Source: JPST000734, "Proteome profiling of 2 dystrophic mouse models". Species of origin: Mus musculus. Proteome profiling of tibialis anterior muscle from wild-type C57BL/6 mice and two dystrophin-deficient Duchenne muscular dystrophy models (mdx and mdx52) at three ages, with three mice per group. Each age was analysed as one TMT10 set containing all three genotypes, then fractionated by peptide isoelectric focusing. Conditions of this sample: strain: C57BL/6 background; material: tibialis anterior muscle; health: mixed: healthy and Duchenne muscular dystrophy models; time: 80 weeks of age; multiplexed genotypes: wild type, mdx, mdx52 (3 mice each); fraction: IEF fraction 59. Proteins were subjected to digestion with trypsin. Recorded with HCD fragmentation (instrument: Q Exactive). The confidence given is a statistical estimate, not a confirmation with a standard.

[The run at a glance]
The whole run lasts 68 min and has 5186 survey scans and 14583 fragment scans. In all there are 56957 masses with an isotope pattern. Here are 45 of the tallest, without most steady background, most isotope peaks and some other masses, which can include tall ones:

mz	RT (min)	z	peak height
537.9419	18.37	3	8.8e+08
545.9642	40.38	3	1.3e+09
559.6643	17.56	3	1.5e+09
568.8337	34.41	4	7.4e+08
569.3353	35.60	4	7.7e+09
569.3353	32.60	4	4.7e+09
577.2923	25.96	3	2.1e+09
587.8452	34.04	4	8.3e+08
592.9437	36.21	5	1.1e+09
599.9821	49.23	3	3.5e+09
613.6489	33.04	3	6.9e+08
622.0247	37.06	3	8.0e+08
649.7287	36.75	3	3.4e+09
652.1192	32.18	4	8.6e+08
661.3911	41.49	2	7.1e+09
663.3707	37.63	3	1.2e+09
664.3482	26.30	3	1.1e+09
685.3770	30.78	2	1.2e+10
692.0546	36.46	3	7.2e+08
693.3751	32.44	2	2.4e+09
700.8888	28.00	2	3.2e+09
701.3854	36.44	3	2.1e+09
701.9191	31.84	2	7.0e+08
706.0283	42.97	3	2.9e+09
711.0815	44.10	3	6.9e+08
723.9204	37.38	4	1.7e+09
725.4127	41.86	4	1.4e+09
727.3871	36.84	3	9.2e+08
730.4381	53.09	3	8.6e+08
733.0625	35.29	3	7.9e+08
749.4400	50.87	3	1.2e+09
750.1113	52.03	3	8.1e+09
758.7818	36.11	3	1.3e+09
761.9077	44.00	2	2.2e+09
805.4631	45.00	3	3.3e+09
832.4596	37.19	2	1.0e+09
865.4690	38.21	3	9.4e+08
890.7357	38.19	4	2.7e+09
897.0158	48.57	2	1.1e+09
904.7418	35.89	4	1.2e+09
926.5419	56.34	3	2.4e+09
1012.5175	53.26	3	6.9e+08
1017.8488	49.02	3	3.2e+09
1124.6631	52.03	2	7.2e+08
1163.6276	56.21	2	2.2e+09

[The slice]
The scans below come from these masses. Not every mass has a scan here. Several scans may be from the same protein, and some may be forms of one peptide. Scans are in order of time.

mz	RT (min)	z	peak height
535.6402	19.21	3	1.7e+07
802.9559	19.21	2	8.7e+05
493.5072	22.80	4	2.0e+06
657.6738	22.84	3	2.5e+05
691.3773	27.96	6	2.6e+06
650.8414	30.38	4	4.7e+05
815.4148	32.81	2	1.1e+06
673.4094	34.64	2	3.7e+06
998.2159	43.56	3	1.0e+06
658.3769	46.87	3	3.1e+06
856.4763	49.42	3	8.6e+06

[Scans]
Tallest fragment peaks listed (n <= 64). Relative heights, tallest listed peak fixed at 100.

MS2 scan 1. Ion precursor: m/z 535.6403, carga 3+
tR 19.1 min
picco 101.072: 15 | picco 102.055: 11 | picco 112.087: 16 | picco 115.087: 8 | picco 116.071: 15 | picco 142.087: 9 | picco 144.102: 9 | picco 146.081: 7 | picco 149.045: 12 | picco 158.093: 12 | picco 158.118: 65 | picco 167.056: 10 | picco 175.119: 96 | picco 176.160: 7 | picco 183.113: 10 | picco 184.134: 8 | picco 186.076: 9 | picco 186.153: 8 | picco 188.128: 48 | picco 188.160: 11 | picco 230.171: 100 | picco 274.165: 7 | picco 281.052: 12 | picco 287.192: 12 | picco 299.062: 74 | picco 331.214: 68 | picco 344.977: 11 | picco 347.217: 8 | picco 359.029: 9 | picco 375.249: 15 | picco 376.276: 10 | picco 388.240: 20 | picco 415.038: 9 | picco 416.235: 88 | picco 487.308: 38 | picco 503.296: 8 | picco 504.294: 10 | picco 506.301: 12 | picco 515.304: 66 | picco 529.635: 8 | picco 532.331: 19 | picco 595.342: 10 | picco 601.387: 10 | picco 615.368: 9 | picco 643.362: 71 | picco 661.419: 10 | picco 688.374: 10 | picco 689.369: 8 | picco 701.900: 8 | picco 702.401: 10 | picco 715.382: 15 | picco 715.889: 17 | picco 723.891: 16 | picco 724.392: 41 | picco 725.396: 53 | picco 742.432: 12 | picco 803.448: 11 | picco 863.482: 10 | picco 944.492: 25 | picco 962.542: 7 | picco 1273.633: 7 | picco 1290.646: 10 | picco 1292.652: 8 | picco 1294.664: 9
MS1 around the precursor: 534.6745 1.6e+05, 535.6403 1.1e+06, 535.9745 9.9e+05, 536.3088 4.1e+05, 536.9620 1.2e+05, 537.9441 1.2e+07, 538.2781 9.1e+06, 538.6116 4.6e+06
Suggested sequence: [TMT6plex]-GEVQVSDK[TMT6plex]ER (0.99)
Source protein: Ribosome maturation protein SBDS (Sbds, P70122)
Peak annotations:
picco 101.072: 15 [imm. Q] | picco 102.055: 11 [imm. E] | picco 112.087: 16 [imm. R-NH3] | picco 115.087: 8 [?] | picco 116.071: 15 [?] | picco 142.087: 9 [?] | picco 144.102: 9 [?] | picco 146.081: 7 [?] | picco 149.045: 12 [?] | picco 158.093: 12 [y1-NH3] | picco 158.118: 65 [?] | picco 167.056: 10 [?] | picco 175.119: 96 [y1] | picco 176.160: 7 [?] | picco 183.113: 10 [?] | picco 184.134: 8 [?] | picco 186.076: 9 [?] | picco 186.153: 8 [?] | picco 188.128: 48 [?] | picco 188.160: 11 [?] | picco 230.171: 100 [whole tag] | picco 274.165: 7 [?] | picco 281.052: 12 [?] | picco 287.192: 12 [b1] | picco 299.062: 74 [?] | picco 331.214: 68 [y3++] | picco 344.977: 11 [?] | picco 347.217: 8 [?] | picco 359.029: 9 [?] | picco 375.249: 15 [?] | picco 376.276: 10 [?] | picco 388.240: 20 [a2] | picco 415.038: 9 [?] | picco 416.235: 88 [b2] | picco 487.308: 38 [a3] | picco 503.296: 8 [?] | picco 504.294: 10 [?] | picco 506.301: 12 [?] | picco 515.304: 66 [b3] | picco 529.635: 8 [precursor-H2O+++] | picco 532.331: 19 [?] | picco 595.342: 10 [y8++] | picco 601.387: 10 [?] | picco 615.368: 9 [a4] | picco 643.362: 71 [b4] | picco 661.419: 10 [y3] | picco 688.374: 10 [?] | picco 689.369: 8 [int(SDK[TMT6plex]E)] | picco 701.900: 8 [?] | picco 702.401: 10 [?] | picco 715.382: 15 [?] | picco 715.889: 17 [?] | picco 723.891: 16 [?] | picco 724.392: 41 [?] | picco 725.396: 53 [?] | picco 742.432: 12 [b5] | picco 803.448: 11 [?] | picco 863.482: 10 [y5] | picco 944.492: 25 [b7] | picco 962.542: 7 [y6] | picco 1273.633: 7 [?] | picco 1290.646: 10 [?] | picco 1292.652: 8 [?] | picco 1294.664: 9 [?]

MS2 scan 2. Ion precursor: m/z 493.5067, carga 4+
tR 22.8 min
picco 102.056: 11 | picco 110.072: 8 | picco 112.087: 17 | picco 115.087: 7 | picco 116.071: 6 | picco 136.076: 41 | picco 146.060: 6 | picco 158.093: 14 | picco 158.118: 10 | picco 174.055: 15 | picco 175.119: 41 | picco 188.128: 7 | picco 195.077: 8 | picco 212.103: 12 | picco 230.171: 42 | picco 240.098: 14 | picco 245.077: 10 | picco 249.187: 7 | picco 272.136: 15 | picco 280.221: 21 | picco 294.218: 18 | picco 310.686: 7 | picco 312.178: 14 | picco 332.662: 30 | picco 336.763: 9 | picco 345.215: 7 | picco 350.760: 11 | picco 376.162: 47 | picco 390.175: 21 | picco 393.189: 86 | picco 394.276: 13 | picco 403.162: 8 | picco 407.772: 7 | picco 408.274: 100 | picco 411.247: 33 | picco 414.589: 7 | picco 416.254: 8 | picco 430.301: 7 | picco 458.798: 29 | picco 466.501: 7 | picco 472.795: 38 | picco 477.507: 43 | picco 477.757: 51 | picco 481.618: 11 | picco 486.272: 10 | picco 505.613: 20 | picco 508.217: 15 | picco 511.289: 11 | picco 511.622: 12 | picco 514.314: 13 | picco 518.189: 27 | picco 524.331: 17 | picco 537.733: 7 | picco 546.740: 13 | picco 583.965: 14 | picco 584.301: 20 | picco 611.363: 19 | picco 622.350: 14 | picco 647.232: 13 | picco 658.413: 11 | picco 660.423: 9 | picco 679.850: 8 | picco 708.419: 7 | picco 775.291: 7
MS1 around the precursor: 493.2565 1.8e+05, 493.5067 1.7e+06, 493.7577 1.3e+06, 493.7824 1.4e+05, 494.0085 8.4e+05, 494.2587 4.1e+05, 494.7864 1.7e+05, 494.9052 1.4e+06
Suggested sequence: [TMT6plex]-K[TMT6plex]LDEM[Oxidation]TDRDW[Dioxidation]R (0.90)
Source protein: Probable ATP-dependent RNA helicase DDX23 (Ddx23, D3Z0M9)
Peak annotations:
picco 102.056: 11 [imm. E] | picco 110.072: 8 [?] | picco 112.087: 17 [imm. R-NH3] | picco 115.087: 7 [?] | picco 116.071: 6 [?] | picco 136.076: 41 [?] | picco 146.060: 6 [?] | picco 158.093: 14 [y1-NH3] | picco 158.118: 10 [?] | picco 174.055: 15 [?] | picco 175.119: 41 [y1] | picco 188.128: 7 [?] | picco 195.077: 8 [?] | picco 212.103: 12 [?] | picco 230.171: 42 [whole tag] | picco 240.098: 14 [?] | picco 245.077: 10 [?] | picco 249.187: 7 [?] | picco 272.136: 15 [?] | picco 280.221: 21 [?] | picco 294.218: 18 [b1++] | picco 310.686: 7 [?] | picco 312.178: 14 [?] | picco 332.662: 30 [y4++] | picco 336.763: 9 [?] | picco 345.215: 7 [?] | picco 350.760: 11 [b2++] | picco 376.162: 47 [y2-NH3] | picco 390.175: 21 [y5++] | picco 393.189: 86 [y2] | picco 394.276: 13 [?] | picco 403.162: 8 [?] | picco 407.772: 7 [?] | picco 408.274: 100 [b3++] | picco 411.247: 33 [?] | picco 414.589: 7 [?] | picco 416.254: 8 [?] | picco 430.301: 7 [?] | picco 458.798: 29 [?] | picco 466.501: 7 [?] | picco 472.795: 38 [b4++] | picco 477.507: 43 [precursor-CH4SO++++] | picco 477.757: 51 [precursor-CH4SO++++ iso1] | picco 481.618: 11 [?] | picco 486.272: 10 [?] | picco 505.613: 20 [?] | picco 508.217: 15 [y3] | picco 511.289: 11 [?] | picco 511.622: 12 [?] | picco 514.314: 13 [?] | picco 518.189: 27 [?] | picco 524.331: 17 [?] | picco 537.733: 7 [?] | picco 546.740: 13 [?] | picco 583.965: 14 [?] | picco 584.301: 20 [?] | picco 611.363: 19 [?] | picco 622.350: 14 [?] | picco 647.232: 13 [?] | picco 658.413: 11 [?] | picco 660.423: 9 [?] | picco 679.850: 8 [?] | picco 708.419: 7 [?] | picco 775.291: 7 [?]

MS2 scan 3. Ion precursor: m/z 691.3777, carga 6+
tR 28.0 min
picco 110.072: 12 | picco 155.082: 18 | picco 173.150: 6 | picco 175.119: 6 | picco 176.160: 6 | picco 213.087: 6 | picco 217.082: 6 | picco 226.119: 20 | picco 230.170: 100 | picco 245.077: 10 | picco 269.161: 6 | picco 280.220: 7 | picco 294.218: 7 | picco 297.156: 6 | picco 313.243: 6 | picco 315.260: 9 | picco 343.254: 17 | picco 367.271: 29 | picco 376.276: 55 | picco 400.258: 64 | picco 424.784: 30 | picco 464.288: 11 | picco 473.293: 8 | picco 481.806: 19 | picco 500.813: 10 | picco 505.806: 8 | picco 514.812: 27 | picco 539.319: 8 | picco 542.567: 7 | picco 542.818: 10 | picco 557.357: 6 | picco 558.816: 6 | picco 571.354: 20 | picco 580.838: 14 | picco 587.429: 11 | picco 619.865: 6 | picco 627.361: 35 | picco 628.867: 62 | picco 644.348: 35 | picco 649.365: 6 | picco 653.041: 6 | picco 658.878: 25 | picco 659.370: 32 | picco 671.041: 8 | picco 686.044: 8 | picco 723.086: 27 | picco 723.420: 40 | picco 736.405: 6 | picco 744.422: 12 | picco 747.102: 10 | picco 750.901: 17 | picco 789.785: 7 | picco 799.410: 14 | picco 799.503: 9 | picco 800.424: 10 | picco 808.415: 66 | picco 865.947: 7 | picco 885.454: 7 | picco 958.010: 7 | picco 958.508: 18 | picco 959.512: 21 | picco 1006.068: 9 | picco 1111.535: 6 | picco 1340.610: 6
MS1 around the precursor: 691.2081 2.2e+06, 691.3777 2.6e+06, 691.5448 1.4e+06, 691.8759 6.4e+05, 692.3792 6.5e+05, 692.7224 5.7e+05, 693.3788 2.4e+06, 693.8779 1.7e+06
Suggested sequence: [TMT6plex]-K[TMT6plex]PDQTLDEDDPGAAPLK[TMT6plex]GSGTHM[Oxidation]NDK[TMT6plex]DK[TMT6plex] selected as M+1 (0.75); or [TMT6plex]-K[TMT6plex]PDQTLDEDDP[Oxidation]GAAPLK[TMT6plex]GSGTHMNDK[TMT6plex]DK[TMT6plex] selected as M+1 (0.05); or something else (0.20)
Source protein: Basigin (Bsg, P18572), if the peptide is right
Peak annotations under the best match:
picco 110.072: 12 [imm. H] | picco 155.082: 18 [int(PG)] | picco 173.150: 6 [?] | picco 175.119: 6 [?] | picco 176.160: 6 [?] | picco 213.087: 6 [int(PD)] | picco 217.082: 6 [int(DE-CO)] | picco 226.119: 20 [int(PGA)] | picco 230.170: 100 [whole tag] | picco 245.077: 10 [int(DE)] | picco 269.161: 6 [?] | picco 280.220: 7 [?] | picco 294.218: 7 [b1++] | picco 297.156: 6 [int(PGAA)] | picco 313.243: 6 [?] | picco 315.260: 9 [?] | picco 343.254: 17 [?] | picco 367.271: 29 [?] | picco 376.276: 55 [y1] | picco 400.258: 64 [b3++] | picco 424.784: 30 [y3++] | picco 464.288: 11 [b4++] | picco 473.293: 8 [y2-H2O] | picco 481.806: 19 [?] | picco 500.813: 10 [?] | picco 505.806: 8 [b5-H2O++] | picco 514.812: 27 [b5++] | picco 539.319: 8 [y5++] | picco 542.567: 7 [?] | picco 542.818: 10 [?] | picco 557.357: 6 [?] | picco 558.816: 6 [?] | picco 571.354: 20 [b6++] | picco 580.838: 14 [?] | picco 587.429: 11 [b1] | picco 619.865: 6 [b7-H2O++] | picco 627.361: 35 [?] | picco 628.867: 62 [b7++] | picco 644.348: 35 [?] | picco 649.365: 6 [?] | picco 653.041: 6 [?] | picco 658.878: 25 [?] | picco 659.370: 32 [?] | picco 671.041: 8 [?] | picco 686.044: 8 [?] | picco 723.086: 27 [?] | picco 723.420: 40 [?] | picco 736.405: 6 [?] | picco 744.422: 12 [y14+++] | picco 747.102: 10 [?] | picco 750.901: 17 [b9++] | picco 789.785: 7 [?] | picco 799.410: 14 [b10-H2O++] | picco 799.503: 9 [b3] | picco 800.424: 10 [?] | picco 808.415: 66 [b10++] | picco 865.947: 7 [?] | picco 885.454: 7 [b12++] | picco 958.010: 7 [?] | picco 958.508: 18 [?] | picco 959.512: 21 [?] | picco 1006.068: 9 [?] | picco 1111.535: 6 [?] | picco 1340.610: 6 [?]

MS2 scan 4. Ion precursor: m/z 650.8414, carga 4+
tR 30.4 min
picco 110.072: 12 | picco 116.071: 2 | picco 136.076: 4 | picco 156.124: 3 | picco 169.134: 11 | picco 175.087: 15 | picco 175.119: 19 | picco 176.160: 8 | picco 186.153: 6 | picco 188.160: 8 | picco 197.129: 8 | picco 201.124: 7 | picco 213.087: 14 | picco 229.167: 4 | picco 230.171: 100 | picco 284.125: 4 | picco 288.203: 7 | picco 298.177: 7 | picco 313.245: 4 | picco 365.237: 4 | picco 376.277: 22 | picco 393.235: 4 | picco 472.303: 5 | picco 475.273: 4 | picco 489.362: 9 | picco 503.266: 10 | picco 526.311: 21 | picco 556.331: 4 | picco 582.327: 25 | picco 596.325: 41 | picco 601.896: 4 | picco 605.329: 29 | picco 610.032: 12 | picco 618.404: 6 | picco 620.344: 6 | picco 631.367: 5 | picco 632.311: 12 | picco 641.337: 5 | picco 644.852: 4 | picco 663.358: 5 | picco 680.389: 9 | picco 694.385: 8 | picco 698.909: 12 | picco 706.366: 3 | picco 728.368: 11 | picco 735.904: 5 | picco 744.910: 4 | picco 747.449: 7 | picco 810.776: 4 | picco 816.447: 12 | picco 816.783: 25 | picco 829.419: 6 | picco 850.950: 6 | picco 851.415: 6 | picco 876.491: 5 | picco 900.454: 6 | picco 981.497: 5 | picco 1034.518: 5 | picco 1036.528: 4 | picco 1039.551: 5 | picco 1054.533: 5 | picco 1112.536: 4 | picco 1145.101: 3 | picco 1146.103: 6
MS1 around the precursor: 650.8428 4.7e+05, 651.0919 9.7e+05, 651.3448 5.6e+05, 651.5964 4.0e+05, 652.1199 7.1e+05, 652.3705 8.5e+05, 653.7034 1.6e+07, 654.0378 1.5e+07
Suggested sequence: [TMT6plex]-GSEEW[Oxidation]K[TMT6plex]PVTPDATSDTHLR (0.90)
Source protein: Myomesin-3 (Myom3, A2ABU4)
Peak annotations:
picco 110.072: 12 [imm. H] | picco 116.071: 2 [?] | picco 136.076: 4 [?] | picco 156.124: 3 [?] | picco 169.134: 11 [?] | picco 175.087: 15 [?] | picco 175.119: 19 [y1] | picco 176.160: 8 [?] | picco 186.153: 6 [?] | picco 188.160: 8 [?] | picco 197.129: 8 [?] | picco 201.124: 7 [?] | picco 213.087: 14 [?] | picco 229.167: 4 [?] | picco 230.171: 100 [whole tag] | picco 284.125: 4 [int(PDA)] | picco 288.203: 7 [y2] | picco 298.177: 7 [int(PVT)] | picco 313.245: 4 [?] | picco 365.237: 4 [?] | picco 376.277: 22 [?] | picco 393.235: 4 [?] | picco 472.303: 5 [?] | picco 475.273: 4 [a3] | picco 489.362: 9 [?] | picco 503.266: 10 [b3] | picco 526.311: 21 [y4] | picco 556.331: 4 [?] | picco 582.327: 25 [?] | picco 596.325: 41 [b6++] | picco 601.896: 4 [?] | picco 605.329: 29 [?] | picco 610.032: 12 [?] | picco 618.404: 6 [?] | picco 620.344: 6 [?] | picco 631.367: 5 [?] | picco 632.311: 12 [b4] | picco 641.337: 5 [y5] | picco 644.852: 4 [b7++] | picco 663.358: 5 [?] | picco 680.389: 9 [?] | picco 694.385: 8 [b8++] | picco 698.909: 12 [?] | picco 706.366: 3 [?] | picco 728.368: 11 [y6] | picco 735.904: 5 [b9-H2O++] | picco 744.910: 4 [b9++] | picco 747.449: 7 [?] | picco 810.776: 4 [?] | picco 816.447: 12 [?] | picco 816.783: 25 [?] | picco 829.419: 6 [y7] | picco 850.950: 6 [b11++] | picco 851.415: 6 [?] | picco 876.491: 5 [?] | picco 900.454: 6 [y8] | picco 981.497: 5 [?] | picco 1034.518: 5 [?] | picco 1036.528: 4 [?] | picco 1039.551: 5 [?] | picco 1054.533: 5 [?] | picco 1112.536: 4 [y10] | picco 1145.101: 3 [?] | picco 1146.103: 6 [?]

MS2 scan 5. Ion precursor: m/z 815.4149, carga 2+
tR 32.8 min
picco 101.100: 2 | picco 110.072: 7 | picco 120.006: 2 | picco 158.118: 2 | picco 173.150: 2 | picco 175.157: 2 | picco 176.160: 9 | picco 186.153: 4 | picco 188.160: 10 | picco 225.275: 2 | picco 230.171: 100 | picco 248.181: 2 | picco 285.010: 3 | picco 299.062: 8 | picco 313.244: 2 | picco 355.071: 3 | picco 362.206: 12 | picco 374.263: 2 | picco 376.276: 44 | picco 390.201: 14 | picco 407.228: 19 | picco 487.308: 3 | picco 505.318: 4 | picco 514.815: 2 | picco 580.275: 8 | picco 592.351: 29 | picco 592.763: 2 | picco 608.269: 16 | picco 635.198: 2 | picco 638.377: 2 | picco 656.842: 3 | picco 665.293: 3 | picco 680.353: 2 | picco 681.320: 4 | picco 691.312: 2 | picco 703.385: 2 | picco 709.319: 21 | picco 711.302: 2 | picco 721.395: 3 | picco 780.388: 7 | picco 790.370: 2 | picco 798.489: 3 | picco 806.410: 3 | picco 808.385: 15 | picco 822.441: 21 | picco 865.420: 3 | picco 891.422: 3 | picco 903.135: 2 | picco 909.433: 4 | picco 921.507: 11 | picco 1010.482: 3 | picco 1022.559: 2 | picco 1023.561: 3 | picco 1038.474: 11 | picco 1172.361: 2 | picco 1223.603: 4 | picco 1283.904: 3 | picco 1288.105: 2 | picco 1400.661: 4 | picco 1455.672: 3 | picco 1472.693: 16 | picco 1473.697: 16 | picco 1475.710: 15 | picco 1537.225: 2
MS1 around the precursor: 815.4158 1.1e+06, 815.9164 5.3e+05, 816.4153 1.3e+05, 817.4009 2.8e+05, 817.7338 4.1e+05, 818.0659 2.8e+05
Suggested sequence: [TMT6plex]-C[Carbamidomethyl]W[Dioxidation]TVTESEK[TMT6plex] (0.90)
Source protein: Cell cycle progression protein 1 (Ccpg1, Q640L3)
Peak annotations:
picco 101.100: 2 [?] | picco 110.072: 7 [?] | picco 120.006: 2 [?] | picco 158.118: 2 [?] | picco 173.150: 2 [?] | picco 175.157: 2 [?] | picco 176.160: 9 [?] | picco 186.153: 4 [?] | picco 188.160: 10 [?] | picco 225.275: 2 [?] | picco 230.171: 100 [whole tag] | picco 248.181: 2 [?] | picco 285.010: 3 [?] | picco 299.062: 8 [?] | picco 313.244: 2 [?] | picco 355.071: 3 [?] | picco 362.206: 12 [a1] | picco 374.263: 2 [?] | picco 376.276: 44 [y1] | picco 390.201: 14 [b1] | picco 407.228: 19 [?] | picco 487.308: 3 [y2-H2O] | picco 505.318: 4 [y2] | picco 514.815: 2 [?] | picco 580.275: 8 [a2] | picco 592.351: 29 [y3] | picco 592.763: 2 [?] | picco 608.269: 16 [b2] | picco 635.198: 2 [?] | picco 638.377: 2 [?] | picco 656.842: 3 [?] | picco 665.293: 3 [?] | picco 680.353: 2 [?] | picco 681.320: 4 [a3] | picco 691.312: 2 [b3-H2O] | picco 703.385: 2 [y4-H2O] | picco 709.319: 21 [b3] | picco 711.302: 2 [?] | picco 721.395: 3 [y4] | picco 780.388: 7 [a4] | picco 790.370: 2 [b4-H2O] | picco 798.489: 3 [?] | picco 806.410: 3 [precursor-H2O++] | picco 808.385: 15 [b4] | picco 822.441: 21 [y5] | picco 865.420: 3 [?] | picco 891.422: 3 [b5-H2O] | picco 903.135: 2 [?] | picco 909.433: 4 [b5] | picco 921.507: 11 [y6] | picco 1010.482: 3 [a6] | picco 1022.559: 2 [y7] | picco 1023.561: 3 [y7 iso1] | picco 1038.474: 11 [b6] | picco 1172.361: 2 [?] | picco 1223.603: 4 [y8-NH3] | picco 1283.904: 3 [?] | picco 1288.105: 2 [?] | picco 1400.661: 4 [?] | picco 1455.672: 3 [?] | picco 1472.693: 16 [?] | picco 1473.697: 16 [?] | picco 1475.710: 15 [?] | picco 1537.225: 2 [?]

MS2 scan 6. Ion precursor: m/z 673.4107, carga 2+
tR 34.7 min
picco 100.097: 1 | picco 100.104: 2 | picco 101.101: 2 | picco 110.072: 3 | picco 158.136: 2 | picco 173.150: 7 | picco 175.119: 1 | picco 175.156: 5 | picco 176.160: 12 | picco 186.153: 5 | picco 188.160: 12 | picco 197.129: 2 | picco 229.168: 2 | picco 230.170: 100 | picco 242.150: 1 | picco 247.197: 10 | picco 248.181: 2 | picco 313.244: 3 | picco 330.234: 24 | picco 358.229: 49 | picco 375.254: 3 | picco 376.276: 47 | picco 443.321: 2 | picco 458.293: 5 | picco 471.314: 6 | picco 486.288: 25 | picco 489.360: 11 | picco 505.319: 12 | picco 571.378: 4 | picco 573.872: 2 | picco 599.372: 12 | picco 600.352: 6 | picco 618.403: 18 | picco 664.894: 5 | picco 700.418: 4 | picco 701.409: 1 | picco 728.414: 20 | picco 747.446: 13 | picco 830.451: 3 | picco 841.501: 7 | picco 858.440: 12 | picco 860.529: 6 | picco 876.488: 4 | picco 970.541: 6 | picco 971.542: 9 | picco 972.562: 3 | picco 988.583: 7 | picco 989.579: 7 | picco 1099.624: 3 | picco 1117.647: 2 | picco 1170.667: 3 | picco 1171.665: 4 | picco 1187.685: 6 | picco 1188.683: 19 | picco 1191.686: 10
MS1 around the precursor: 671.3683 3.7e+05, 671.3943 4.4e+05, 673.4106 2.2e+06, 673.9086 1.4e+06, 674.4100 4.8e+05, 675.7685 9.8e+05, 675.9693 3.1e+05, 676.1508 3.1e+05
Suggested sequence: [TMT6plex]-QQLELEK[TMT6plex] (0.60); or [TMT6plex]-QQIEELK[TMT6plex] (0.40)
Source protein: Alpha-1-acid glycoprotein 2 (Orm2, P07361) (or a close relative), if the peptide is right
Peak annotations under the best match:
picco 100.097: 1 [?] | picco 100.104: 2 [?] | picco 101.101: 2 [?] | picco 110.072: 3 [?] | picco 158.136: 2 [?] | picco 173.150: 7 [?] | picco 175.119: 1 [?] | picco 175.156: 5 [?] | picco 176.160: 12 [?] | picco 186.153: 5 [?] | picco 188.160: 12 [?] | picco 197.129: 2 [?] | picco 229.168: 2 [?] | picco 230.170: 100 [whole tag] | picco 242.150: 1 [int(QL)] | picco 247.197: 10 [?] | picco 248.181: 2 [?] | picco 313.244: 3 [?] | picco 330.234: 24 [a1] | picco 358.229: 49 [b1] | picco 375.254: 3 [?] | picco 376.276: 47 [y1] | picco 443.321: 2 [?] | picco 458.293: 5 [a2] | picco 471.314: 6 [?] | picco 486.288: 25 [b2] | picco 489.360: 11 [?] | picco 505.319: 12 [y2] | picco 571.378: 4 [a3] | picco 573.872: 2 [?] | picco 599.372: 12 [b3] | picco 600.352: 6 [?] | picco 618.403: 18 [y3] | picco 664.894: 5 [precursor-NH3++] | picco 700.418: 4 [a4] | picco 701.409: 1 [?] | picco 728.414: 20 [b4] | picco 747.446: 13 [y4] | picco 830.451: 3 [?] | picco 841.501: 7 [b5] | picco 858.440: 12 [?] | picco 860.529: 6 [y5] | picco 876.488: 4 [?] | picco 970.541: 6 [b6] | picco 971.542: 9 [?] | picco 972.562: 3 [?] | picco 988.583: 7 [y6] | picco 989.579: 7 [y6 iso1] | picco 1099.624: 3 [?] | picco 1117.647: 2 [?] | picco 1170.667: 3 [?] | picco 1171.665: 4 [?] | picco 1187.685: 6 [?] | picco 1188.683: 19 [?] | picco 1191.686: 10 [?]

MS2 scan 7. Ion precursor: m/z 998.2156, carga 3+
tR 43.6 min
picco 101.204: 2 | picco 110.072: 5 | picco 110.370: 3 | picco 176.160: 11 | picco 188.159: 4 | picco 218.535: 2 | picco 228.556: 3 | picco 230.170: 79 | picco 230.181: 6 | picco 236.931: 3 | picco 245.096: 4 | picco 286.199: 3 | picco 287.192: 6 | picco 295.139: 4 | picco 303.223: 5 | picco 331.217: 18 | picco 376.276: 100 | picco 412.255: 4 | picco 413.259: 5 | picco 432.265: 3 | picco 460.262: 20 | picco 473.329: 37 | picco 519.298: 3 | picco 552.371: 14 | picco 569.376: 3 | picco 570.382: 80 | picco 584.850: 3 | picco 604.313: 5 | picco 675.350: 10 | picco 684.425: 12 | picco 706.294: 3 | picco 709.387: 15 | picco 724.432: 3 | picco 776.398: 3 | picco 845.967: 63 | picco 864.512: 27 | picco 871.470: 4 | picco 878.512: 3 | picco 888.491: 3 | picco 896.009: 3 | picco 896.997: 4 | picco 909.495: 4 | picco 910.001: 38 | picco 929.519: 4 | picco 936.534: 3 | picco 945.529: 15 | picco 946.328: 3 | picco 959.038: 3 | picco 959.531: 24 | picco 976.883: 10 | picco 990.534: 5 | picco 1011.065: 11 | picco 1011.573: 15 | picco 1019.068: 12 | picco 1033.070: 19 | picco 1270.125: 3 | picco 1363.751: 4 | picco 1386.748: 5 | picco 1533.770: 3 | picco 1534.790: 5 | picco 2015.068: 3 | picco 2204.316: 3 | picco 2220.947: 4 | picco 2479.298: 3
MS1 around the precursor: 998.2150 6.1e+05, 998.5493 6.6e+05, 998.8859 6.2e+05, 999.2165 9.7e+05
Suggested sequence: [TMT6plex]-TESGATLTVK[TMT6plex]EDQVFPM[Oxidation]NPPK[TMT6plex] (0.99)
Source protein: Myosin-8 (Myh8, P13542)
Peak annotations:
picco 101.204: 2 [?] | picco 110.072: 5 [?] | picco 110.370: 3 [?] | picco 176.160: 11 [?] | picco 188.159: 4 [?] | picco 218.535: 2 [?] | picco 228.556: 3 [?] | picco 230.170: 79 [whole tag] | picco 230.181: 6 [?] | picco 236.931: 3 [?] | picco 245.096: 4 [int(PM[Oxidation])] | picco 286.199: 3 [?] | picco 287.192: 6 [?] | picco 295.139: 4 [?] | picco 303.223: 5 [a1] | picco 331.217: 18 [b1] | picco 376.276: 100 [y1] | picco 412.255: 4 [?] | picco 413.259: 5 [?] | picco 432.265: 3 [a2] | picco 460.262: 20 [b2] | picco 473.329: 37 [y2] | picco 519.298: 3 [a3] | picco 552.371: 14 [y3-H2O] | picco 569.376: 3 [?] | picco 570.382: 80 [y3] | picco 584.850: 3 [?] | picco 604.313: 5 [b4] | picco 675.350: 10 [b5] | picco 684.425: 12 [y4] | picco 706.294: 3 [?] | picco 709.387: 15 [?] | picco 724.432: 3 [?] | picco 776.398: 3 [b6] | picco 845.967: 63 [b12++] | picco 864.512: 27 [y6-CH4SO] | picco 871.470: 4 [b7-H2O] | picco 878.512: 3 [?] | picco 888.491: 3 [?] | picco 896.009: 3 [?] | picco 896.997: 4 [?] | picco 909.495: 4 [?] | picco 910.001: 38 [b13++] | picco 929.519: 4 [?] | picco 936.534: 3 [?] | picco 945.529: 15 [?] | picco 946.328: 3 [?] | picco 959.038: 3 [?] | picco 959.531: 24 [b14++] | picco 976.883: 10 [precursor-CH4SO+++] | picco 990.534: 5 [b8] | picco 1011.065: 11 [?] | picco 1011.573: 15 [?] | picco 1019.068: 12 [?] | picco 1033.070: 19 [b15++] | picco 1270.125: 3 [?] | picco 1363.751: 4 [?] | picco 1386.748: 5 [?] | picco 1533.770: 3 [?] | picco 1534.790: 5 [?] | picco 2015.068: 3 [?] | picco 2204.316: 3 [?] | picco 2220.947: 4 [?] | picco 2479.298: 3 [?]

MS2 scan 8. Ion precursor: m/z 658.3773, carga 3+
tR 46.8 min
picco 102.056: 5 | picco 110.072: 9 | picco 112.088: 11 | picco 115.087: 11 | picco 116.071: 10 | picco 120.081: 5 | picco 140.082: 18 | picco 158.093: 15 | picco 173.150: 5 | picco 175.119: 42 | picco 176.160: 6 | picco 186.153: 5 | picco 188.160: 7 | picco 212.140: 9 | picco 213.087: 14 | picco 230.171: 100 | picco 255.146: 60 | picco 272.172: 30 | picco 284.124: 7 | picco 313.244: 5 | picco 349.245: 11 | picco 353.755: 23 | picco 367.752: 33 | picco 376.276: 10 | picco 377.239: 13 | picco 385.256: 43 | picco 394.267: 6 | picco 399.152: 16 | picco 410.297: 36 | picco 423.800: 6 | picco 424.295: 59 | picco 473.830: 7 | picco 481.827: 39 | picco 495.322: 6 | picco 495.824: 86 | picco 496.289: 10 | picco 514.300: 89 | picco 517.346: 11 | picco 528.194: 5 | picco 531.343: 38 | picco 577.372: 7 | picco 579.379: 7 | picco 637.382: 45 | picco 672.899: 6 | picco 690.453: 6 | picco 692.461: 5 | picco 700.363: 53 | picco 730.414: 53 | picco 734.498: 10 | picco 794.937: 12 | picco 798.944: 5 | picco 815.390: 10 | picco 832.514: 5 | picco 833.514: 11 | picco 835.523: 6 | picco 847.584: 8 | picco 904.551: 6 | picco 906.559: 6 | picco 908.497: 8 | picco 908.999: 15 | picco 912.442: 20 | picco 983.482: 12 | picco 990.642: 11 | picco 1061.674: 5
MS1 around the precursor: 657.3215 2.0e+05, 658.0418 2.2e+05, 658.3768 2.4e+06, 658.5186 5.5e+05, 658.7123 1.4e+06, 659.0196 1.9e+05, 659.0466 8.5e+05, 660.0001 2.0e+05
Suggested sequence: [TMT6plex]-FK[TMT6plex]LE[Methyl]APDADELPR (0.90)
Source protein: Aconitate hydratase, mitochondrial (Aco2, Q99KI0)
Peak annotations:
picco 102.056: 5 [imm. E] | picco 110.072: 9 [?] | picco 112.088: 11 [imm. R-NH3] | picco 115.087: 11 [?] | picco 116.071: 10 [?] | picco 120.081: 5 [imm. F] | picco 140.082: 18 [?] | picco 158.093: 15 [y1-NH3] | picco 173.150: 5 [?] | picco 175.119: 42 [y1] | picco 176.160: 6 [?] | picco 186.153: 5 [?] | picco 188.160: 7 [?] | picco 212.140: 9 [?] | picco 213.087: 14 [int(PD)] | picco 230.171: 100 [whole tag] | picco 255.146: 60 [y2-NH3] | picco 272.172: 30 [y2] | picco 284.124: 7 [int(APD)] | picco 313.244: 5 [?] | picco 349.245: 11 [a1] | picco 353.755: 23 [?] | picco 367.752: 33 [b2++] | picco 376.276: 10 [?] | picco 377.239: 13 [b1] | picco 385.256: 43 [y3] | picco 394.267: 6 [?] | picco 399.152: 16 [int(PDAD)] | picco 410.297: 36 [?] | picco 423.800: 6 [?] | picco 424.295: 59 [b3++] | picco 473.830: 7 [?] | picco 481.827: 39 [?] | picco 495.322: 6 [?] | picco 495.824: 86 [b4++] | picco 496.289: 10 [y4-H2O] | picco 514.300: 89 [y4] | picco 517.346: 11 [?] | picco 528.194: 5 [int(PDADE)] | picco 531.343: 38 [b5++] | picco 577.372: 7 [?] | picco 579.379: 7 [?] | picco 637.382: 45 [b7++] | picco 672.899: 6 [b8++] | picco 690.453: 6 [?] | picco 692.461: 5 [?] | picco 700.363: 53 [y6] | picco 730.414: 53 [b9++] | picco 734.498: 10 [b2] | picco 794.937: 12 [b10++] | picco 798.944: 5 [y12++] | picco 815.390: 10 [y7] | picco 832.514: 5 [?] | picco 833.514: 11 [?] | picco 835.523: 6 [?] | picco 847.584: 8 [b3] | picco 904.551: 6 [?] | picco 906.559: 6 [?] | picco 908.497: 8 [?] | picco 908.999: 15 [?] | picco 912.442: 20 [y8] | picco 983.482: 12 [y9] | picco 990.642: 11 [b4] | picco 1061.674: 5 [b5]

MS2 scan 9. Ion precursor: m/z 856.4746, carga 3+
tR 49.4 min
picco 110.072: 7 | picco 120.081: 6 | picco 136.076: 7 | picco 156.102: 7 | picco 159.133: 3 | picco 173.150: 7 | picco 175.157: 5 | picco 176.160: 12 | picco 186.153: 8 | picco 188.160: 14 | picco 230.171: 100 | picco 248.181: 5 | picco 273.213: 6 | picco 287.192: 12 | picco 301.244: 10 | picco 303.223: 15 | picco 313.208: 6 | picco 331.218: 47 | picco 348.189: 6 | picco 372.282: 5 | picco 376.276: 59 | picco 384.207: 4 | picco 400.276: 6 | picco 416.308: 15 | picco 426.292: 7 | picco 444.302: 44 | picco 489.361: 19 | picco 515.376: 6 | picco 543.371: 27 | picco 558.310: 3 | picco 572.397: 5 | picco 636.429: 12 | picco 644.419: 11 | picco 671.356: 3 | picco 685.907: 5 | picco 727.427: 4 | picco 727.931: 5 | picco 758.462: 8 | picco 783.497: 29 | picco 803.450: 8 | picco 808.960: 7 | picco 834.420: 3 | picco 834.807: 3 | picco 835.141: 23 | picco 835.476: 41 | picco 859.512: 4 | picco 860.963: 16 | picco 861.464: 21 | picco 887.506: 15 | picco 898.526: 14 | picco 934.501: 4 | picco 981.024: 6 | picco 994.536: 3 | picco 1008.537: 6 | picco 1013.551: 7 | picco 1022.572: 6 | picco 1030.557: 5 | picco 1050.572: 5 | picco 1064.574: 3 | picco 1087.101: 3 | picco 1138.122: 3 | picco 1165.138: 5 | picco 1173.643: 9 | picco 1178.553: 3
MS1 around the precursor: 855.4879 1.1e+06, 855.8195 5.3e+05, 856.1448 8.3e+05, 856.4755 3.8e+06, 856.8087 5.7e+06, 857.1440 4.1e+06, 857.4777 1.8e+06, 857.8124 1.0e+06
Suggested sequence: [TMT6plex]-TIVTNEYM[Oxidation]K[TMT6plex]DDFFIK[TMT6plex] (0.99)
Source protein: Phosphatidylinositol transfer protein beta isoform (Pitpnb, P53811)
Peak annotations:
picco 110.072: 7 [?] | picco 120.081: 6 [imm. F] | picco 136.076: 7 [imm. Y] | picco 156.102: 7 [?] | picco 159.133: 3 [?] | picco 173.150: 7 [?] | picco 175.157: 5 [?] | picco 176.160: 12 [?] | picco 186.153: 8 [?] | picco 188.160: 14 [?] | picco 230.171: 100 [whole tag] | picco 248.181: 5 [?] | picco 273.213: 6 [?] | picco 287.192: 12 [?] | picco 301.244: 10 [?] | picco 303.223: 15 [a1] | picco 313.208: 6 [?] | picco 331.218: 47 [b1] | picco 348.189: 6 [?] | picco 372.282: 5 [?] | picco 376.276: 59 [y1] | picco 384.207: 4 [?] | picco 400.276: 6 [?] | picco 416.308: 15 [a2] | picco 426.292: 7 [b2-H2O] | picco 444.302: 44 [b2] | picco 489.361: 19 [y2] | picco 515.376: 6 [a3] | picco 543.371: 27 [b3] | picco 558.310: 3 [?] | picco 572.397: 5 [?] | picco 636.429: 12 [y3] | picco 644.419: 11 [b4] | picco 671.356: 3 [?] | picco 685.907: 5 [y7++] | picco 727.427: 4 [?] | picco 727.931: 5 [?] | picco 758.462: 8 [b5] | picco 783.497: 29 [y4] | picco 803.450: 8 [?] | picco 808.960: 7 [?] | picco 834.420: 3 [?] | picco 834.807: 3 [?] | picco 835.141: 23 [precursor-CH4SO+++] | picco 835.476: 41 [precursor-CH4SO+++ iso1] | picco 859.512: 4 [a6] | picco 860.963: 16 [?] | picco 861.464: 21 [?] | picco 887.506: 15 [b6] | picco 898.526: 14 [y5] | picco 934.501: 4 [?] | picco 981.024: 6 [?] | picco 994.536: 3 [?] | picco 1008.537: 6 [?] | picco 1013.551: 7 [y6] | picco 1022.572: 6 [a7] | picco 1030.557: 5 [?] | picco 1050.572: 5 [b7] | picco 1064.574: 3 [?] | picco 1087.101: 3 [?] | picco 1138.122: 3 [?] | picco 1165.138: 5 [?] | picco 1173.643: 9 [?] | picco 1178.553: 3 [?]

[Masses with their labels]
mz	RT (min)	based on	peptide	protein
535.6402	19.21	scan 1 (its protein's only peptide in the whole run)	[TMT6plex]-GEVQVSDK[TMT6plex]ER	Sbds (rests on one peptide)
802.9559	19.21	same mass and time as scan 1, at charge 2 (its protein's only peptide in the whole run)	[TMT6plex]-GEVQVSDK[TMT6plex]ER	Sbds (rests on one peptide)
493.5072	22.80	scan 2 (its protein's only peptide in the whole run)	[TMT6plex]-K[TMT6plex]LDEM[Oxidation]TDRDW[Dioxidation]R	Ddx23 (rests on one peptide)
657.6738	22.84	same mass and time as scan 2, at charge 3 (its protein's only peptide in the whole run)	[TMT6plex]-K[TMT6plex]LDEM[Oxidation]TDRDW[Dioxidation]R	Ddx23 (rests on one peptide)
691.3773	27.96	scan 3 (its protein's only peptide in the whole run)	[TMT6plex]-K[TMT6plex]PDQTLDEDDPGAAPLK[TMT6plex]GSGTHM[Oxidation]NDK[TMT6plex]DK[TMT6plex] selected as M+1 (uncertain)	Bsg, if the peptide is right (rests on one peptide)
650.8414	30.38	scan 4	[TMT6plex]-GSEEW[Oxidation]K[TMT6plex]PVTPDATSDTHLR	Myom3
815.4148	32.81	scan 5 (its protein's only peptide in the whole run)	[TMT6plex]-C[Carbamidomethyl]W[Dioxidation]TVTESEK[TMT6plex]	Ccpg1 (rests on one peptide)
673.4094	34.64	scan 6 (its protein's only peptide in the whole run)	[TMT6plex]-QQLELEK[TMT6plex] (uncertain)	Orm2 (or a close relative), if the peptide is right (rests on one peptide)
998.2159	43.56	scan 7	[TMT6plex]-TESGATLTVK[TMT6plex]EDQVFPM[Oxidation]NPPK[TMT6plex]	Myh8
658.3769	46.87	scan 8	[TMT6plex]-FK[TMT6plex]LE[Methyl]APDADELPR	Aco2
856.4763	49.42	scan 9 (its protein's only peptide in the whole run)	[TMT6plex]-TIVTNEYM[Oxidation]K[TMT6plex]DDFFIK[TMT6plex]	Pitpnb (rests on one peptide)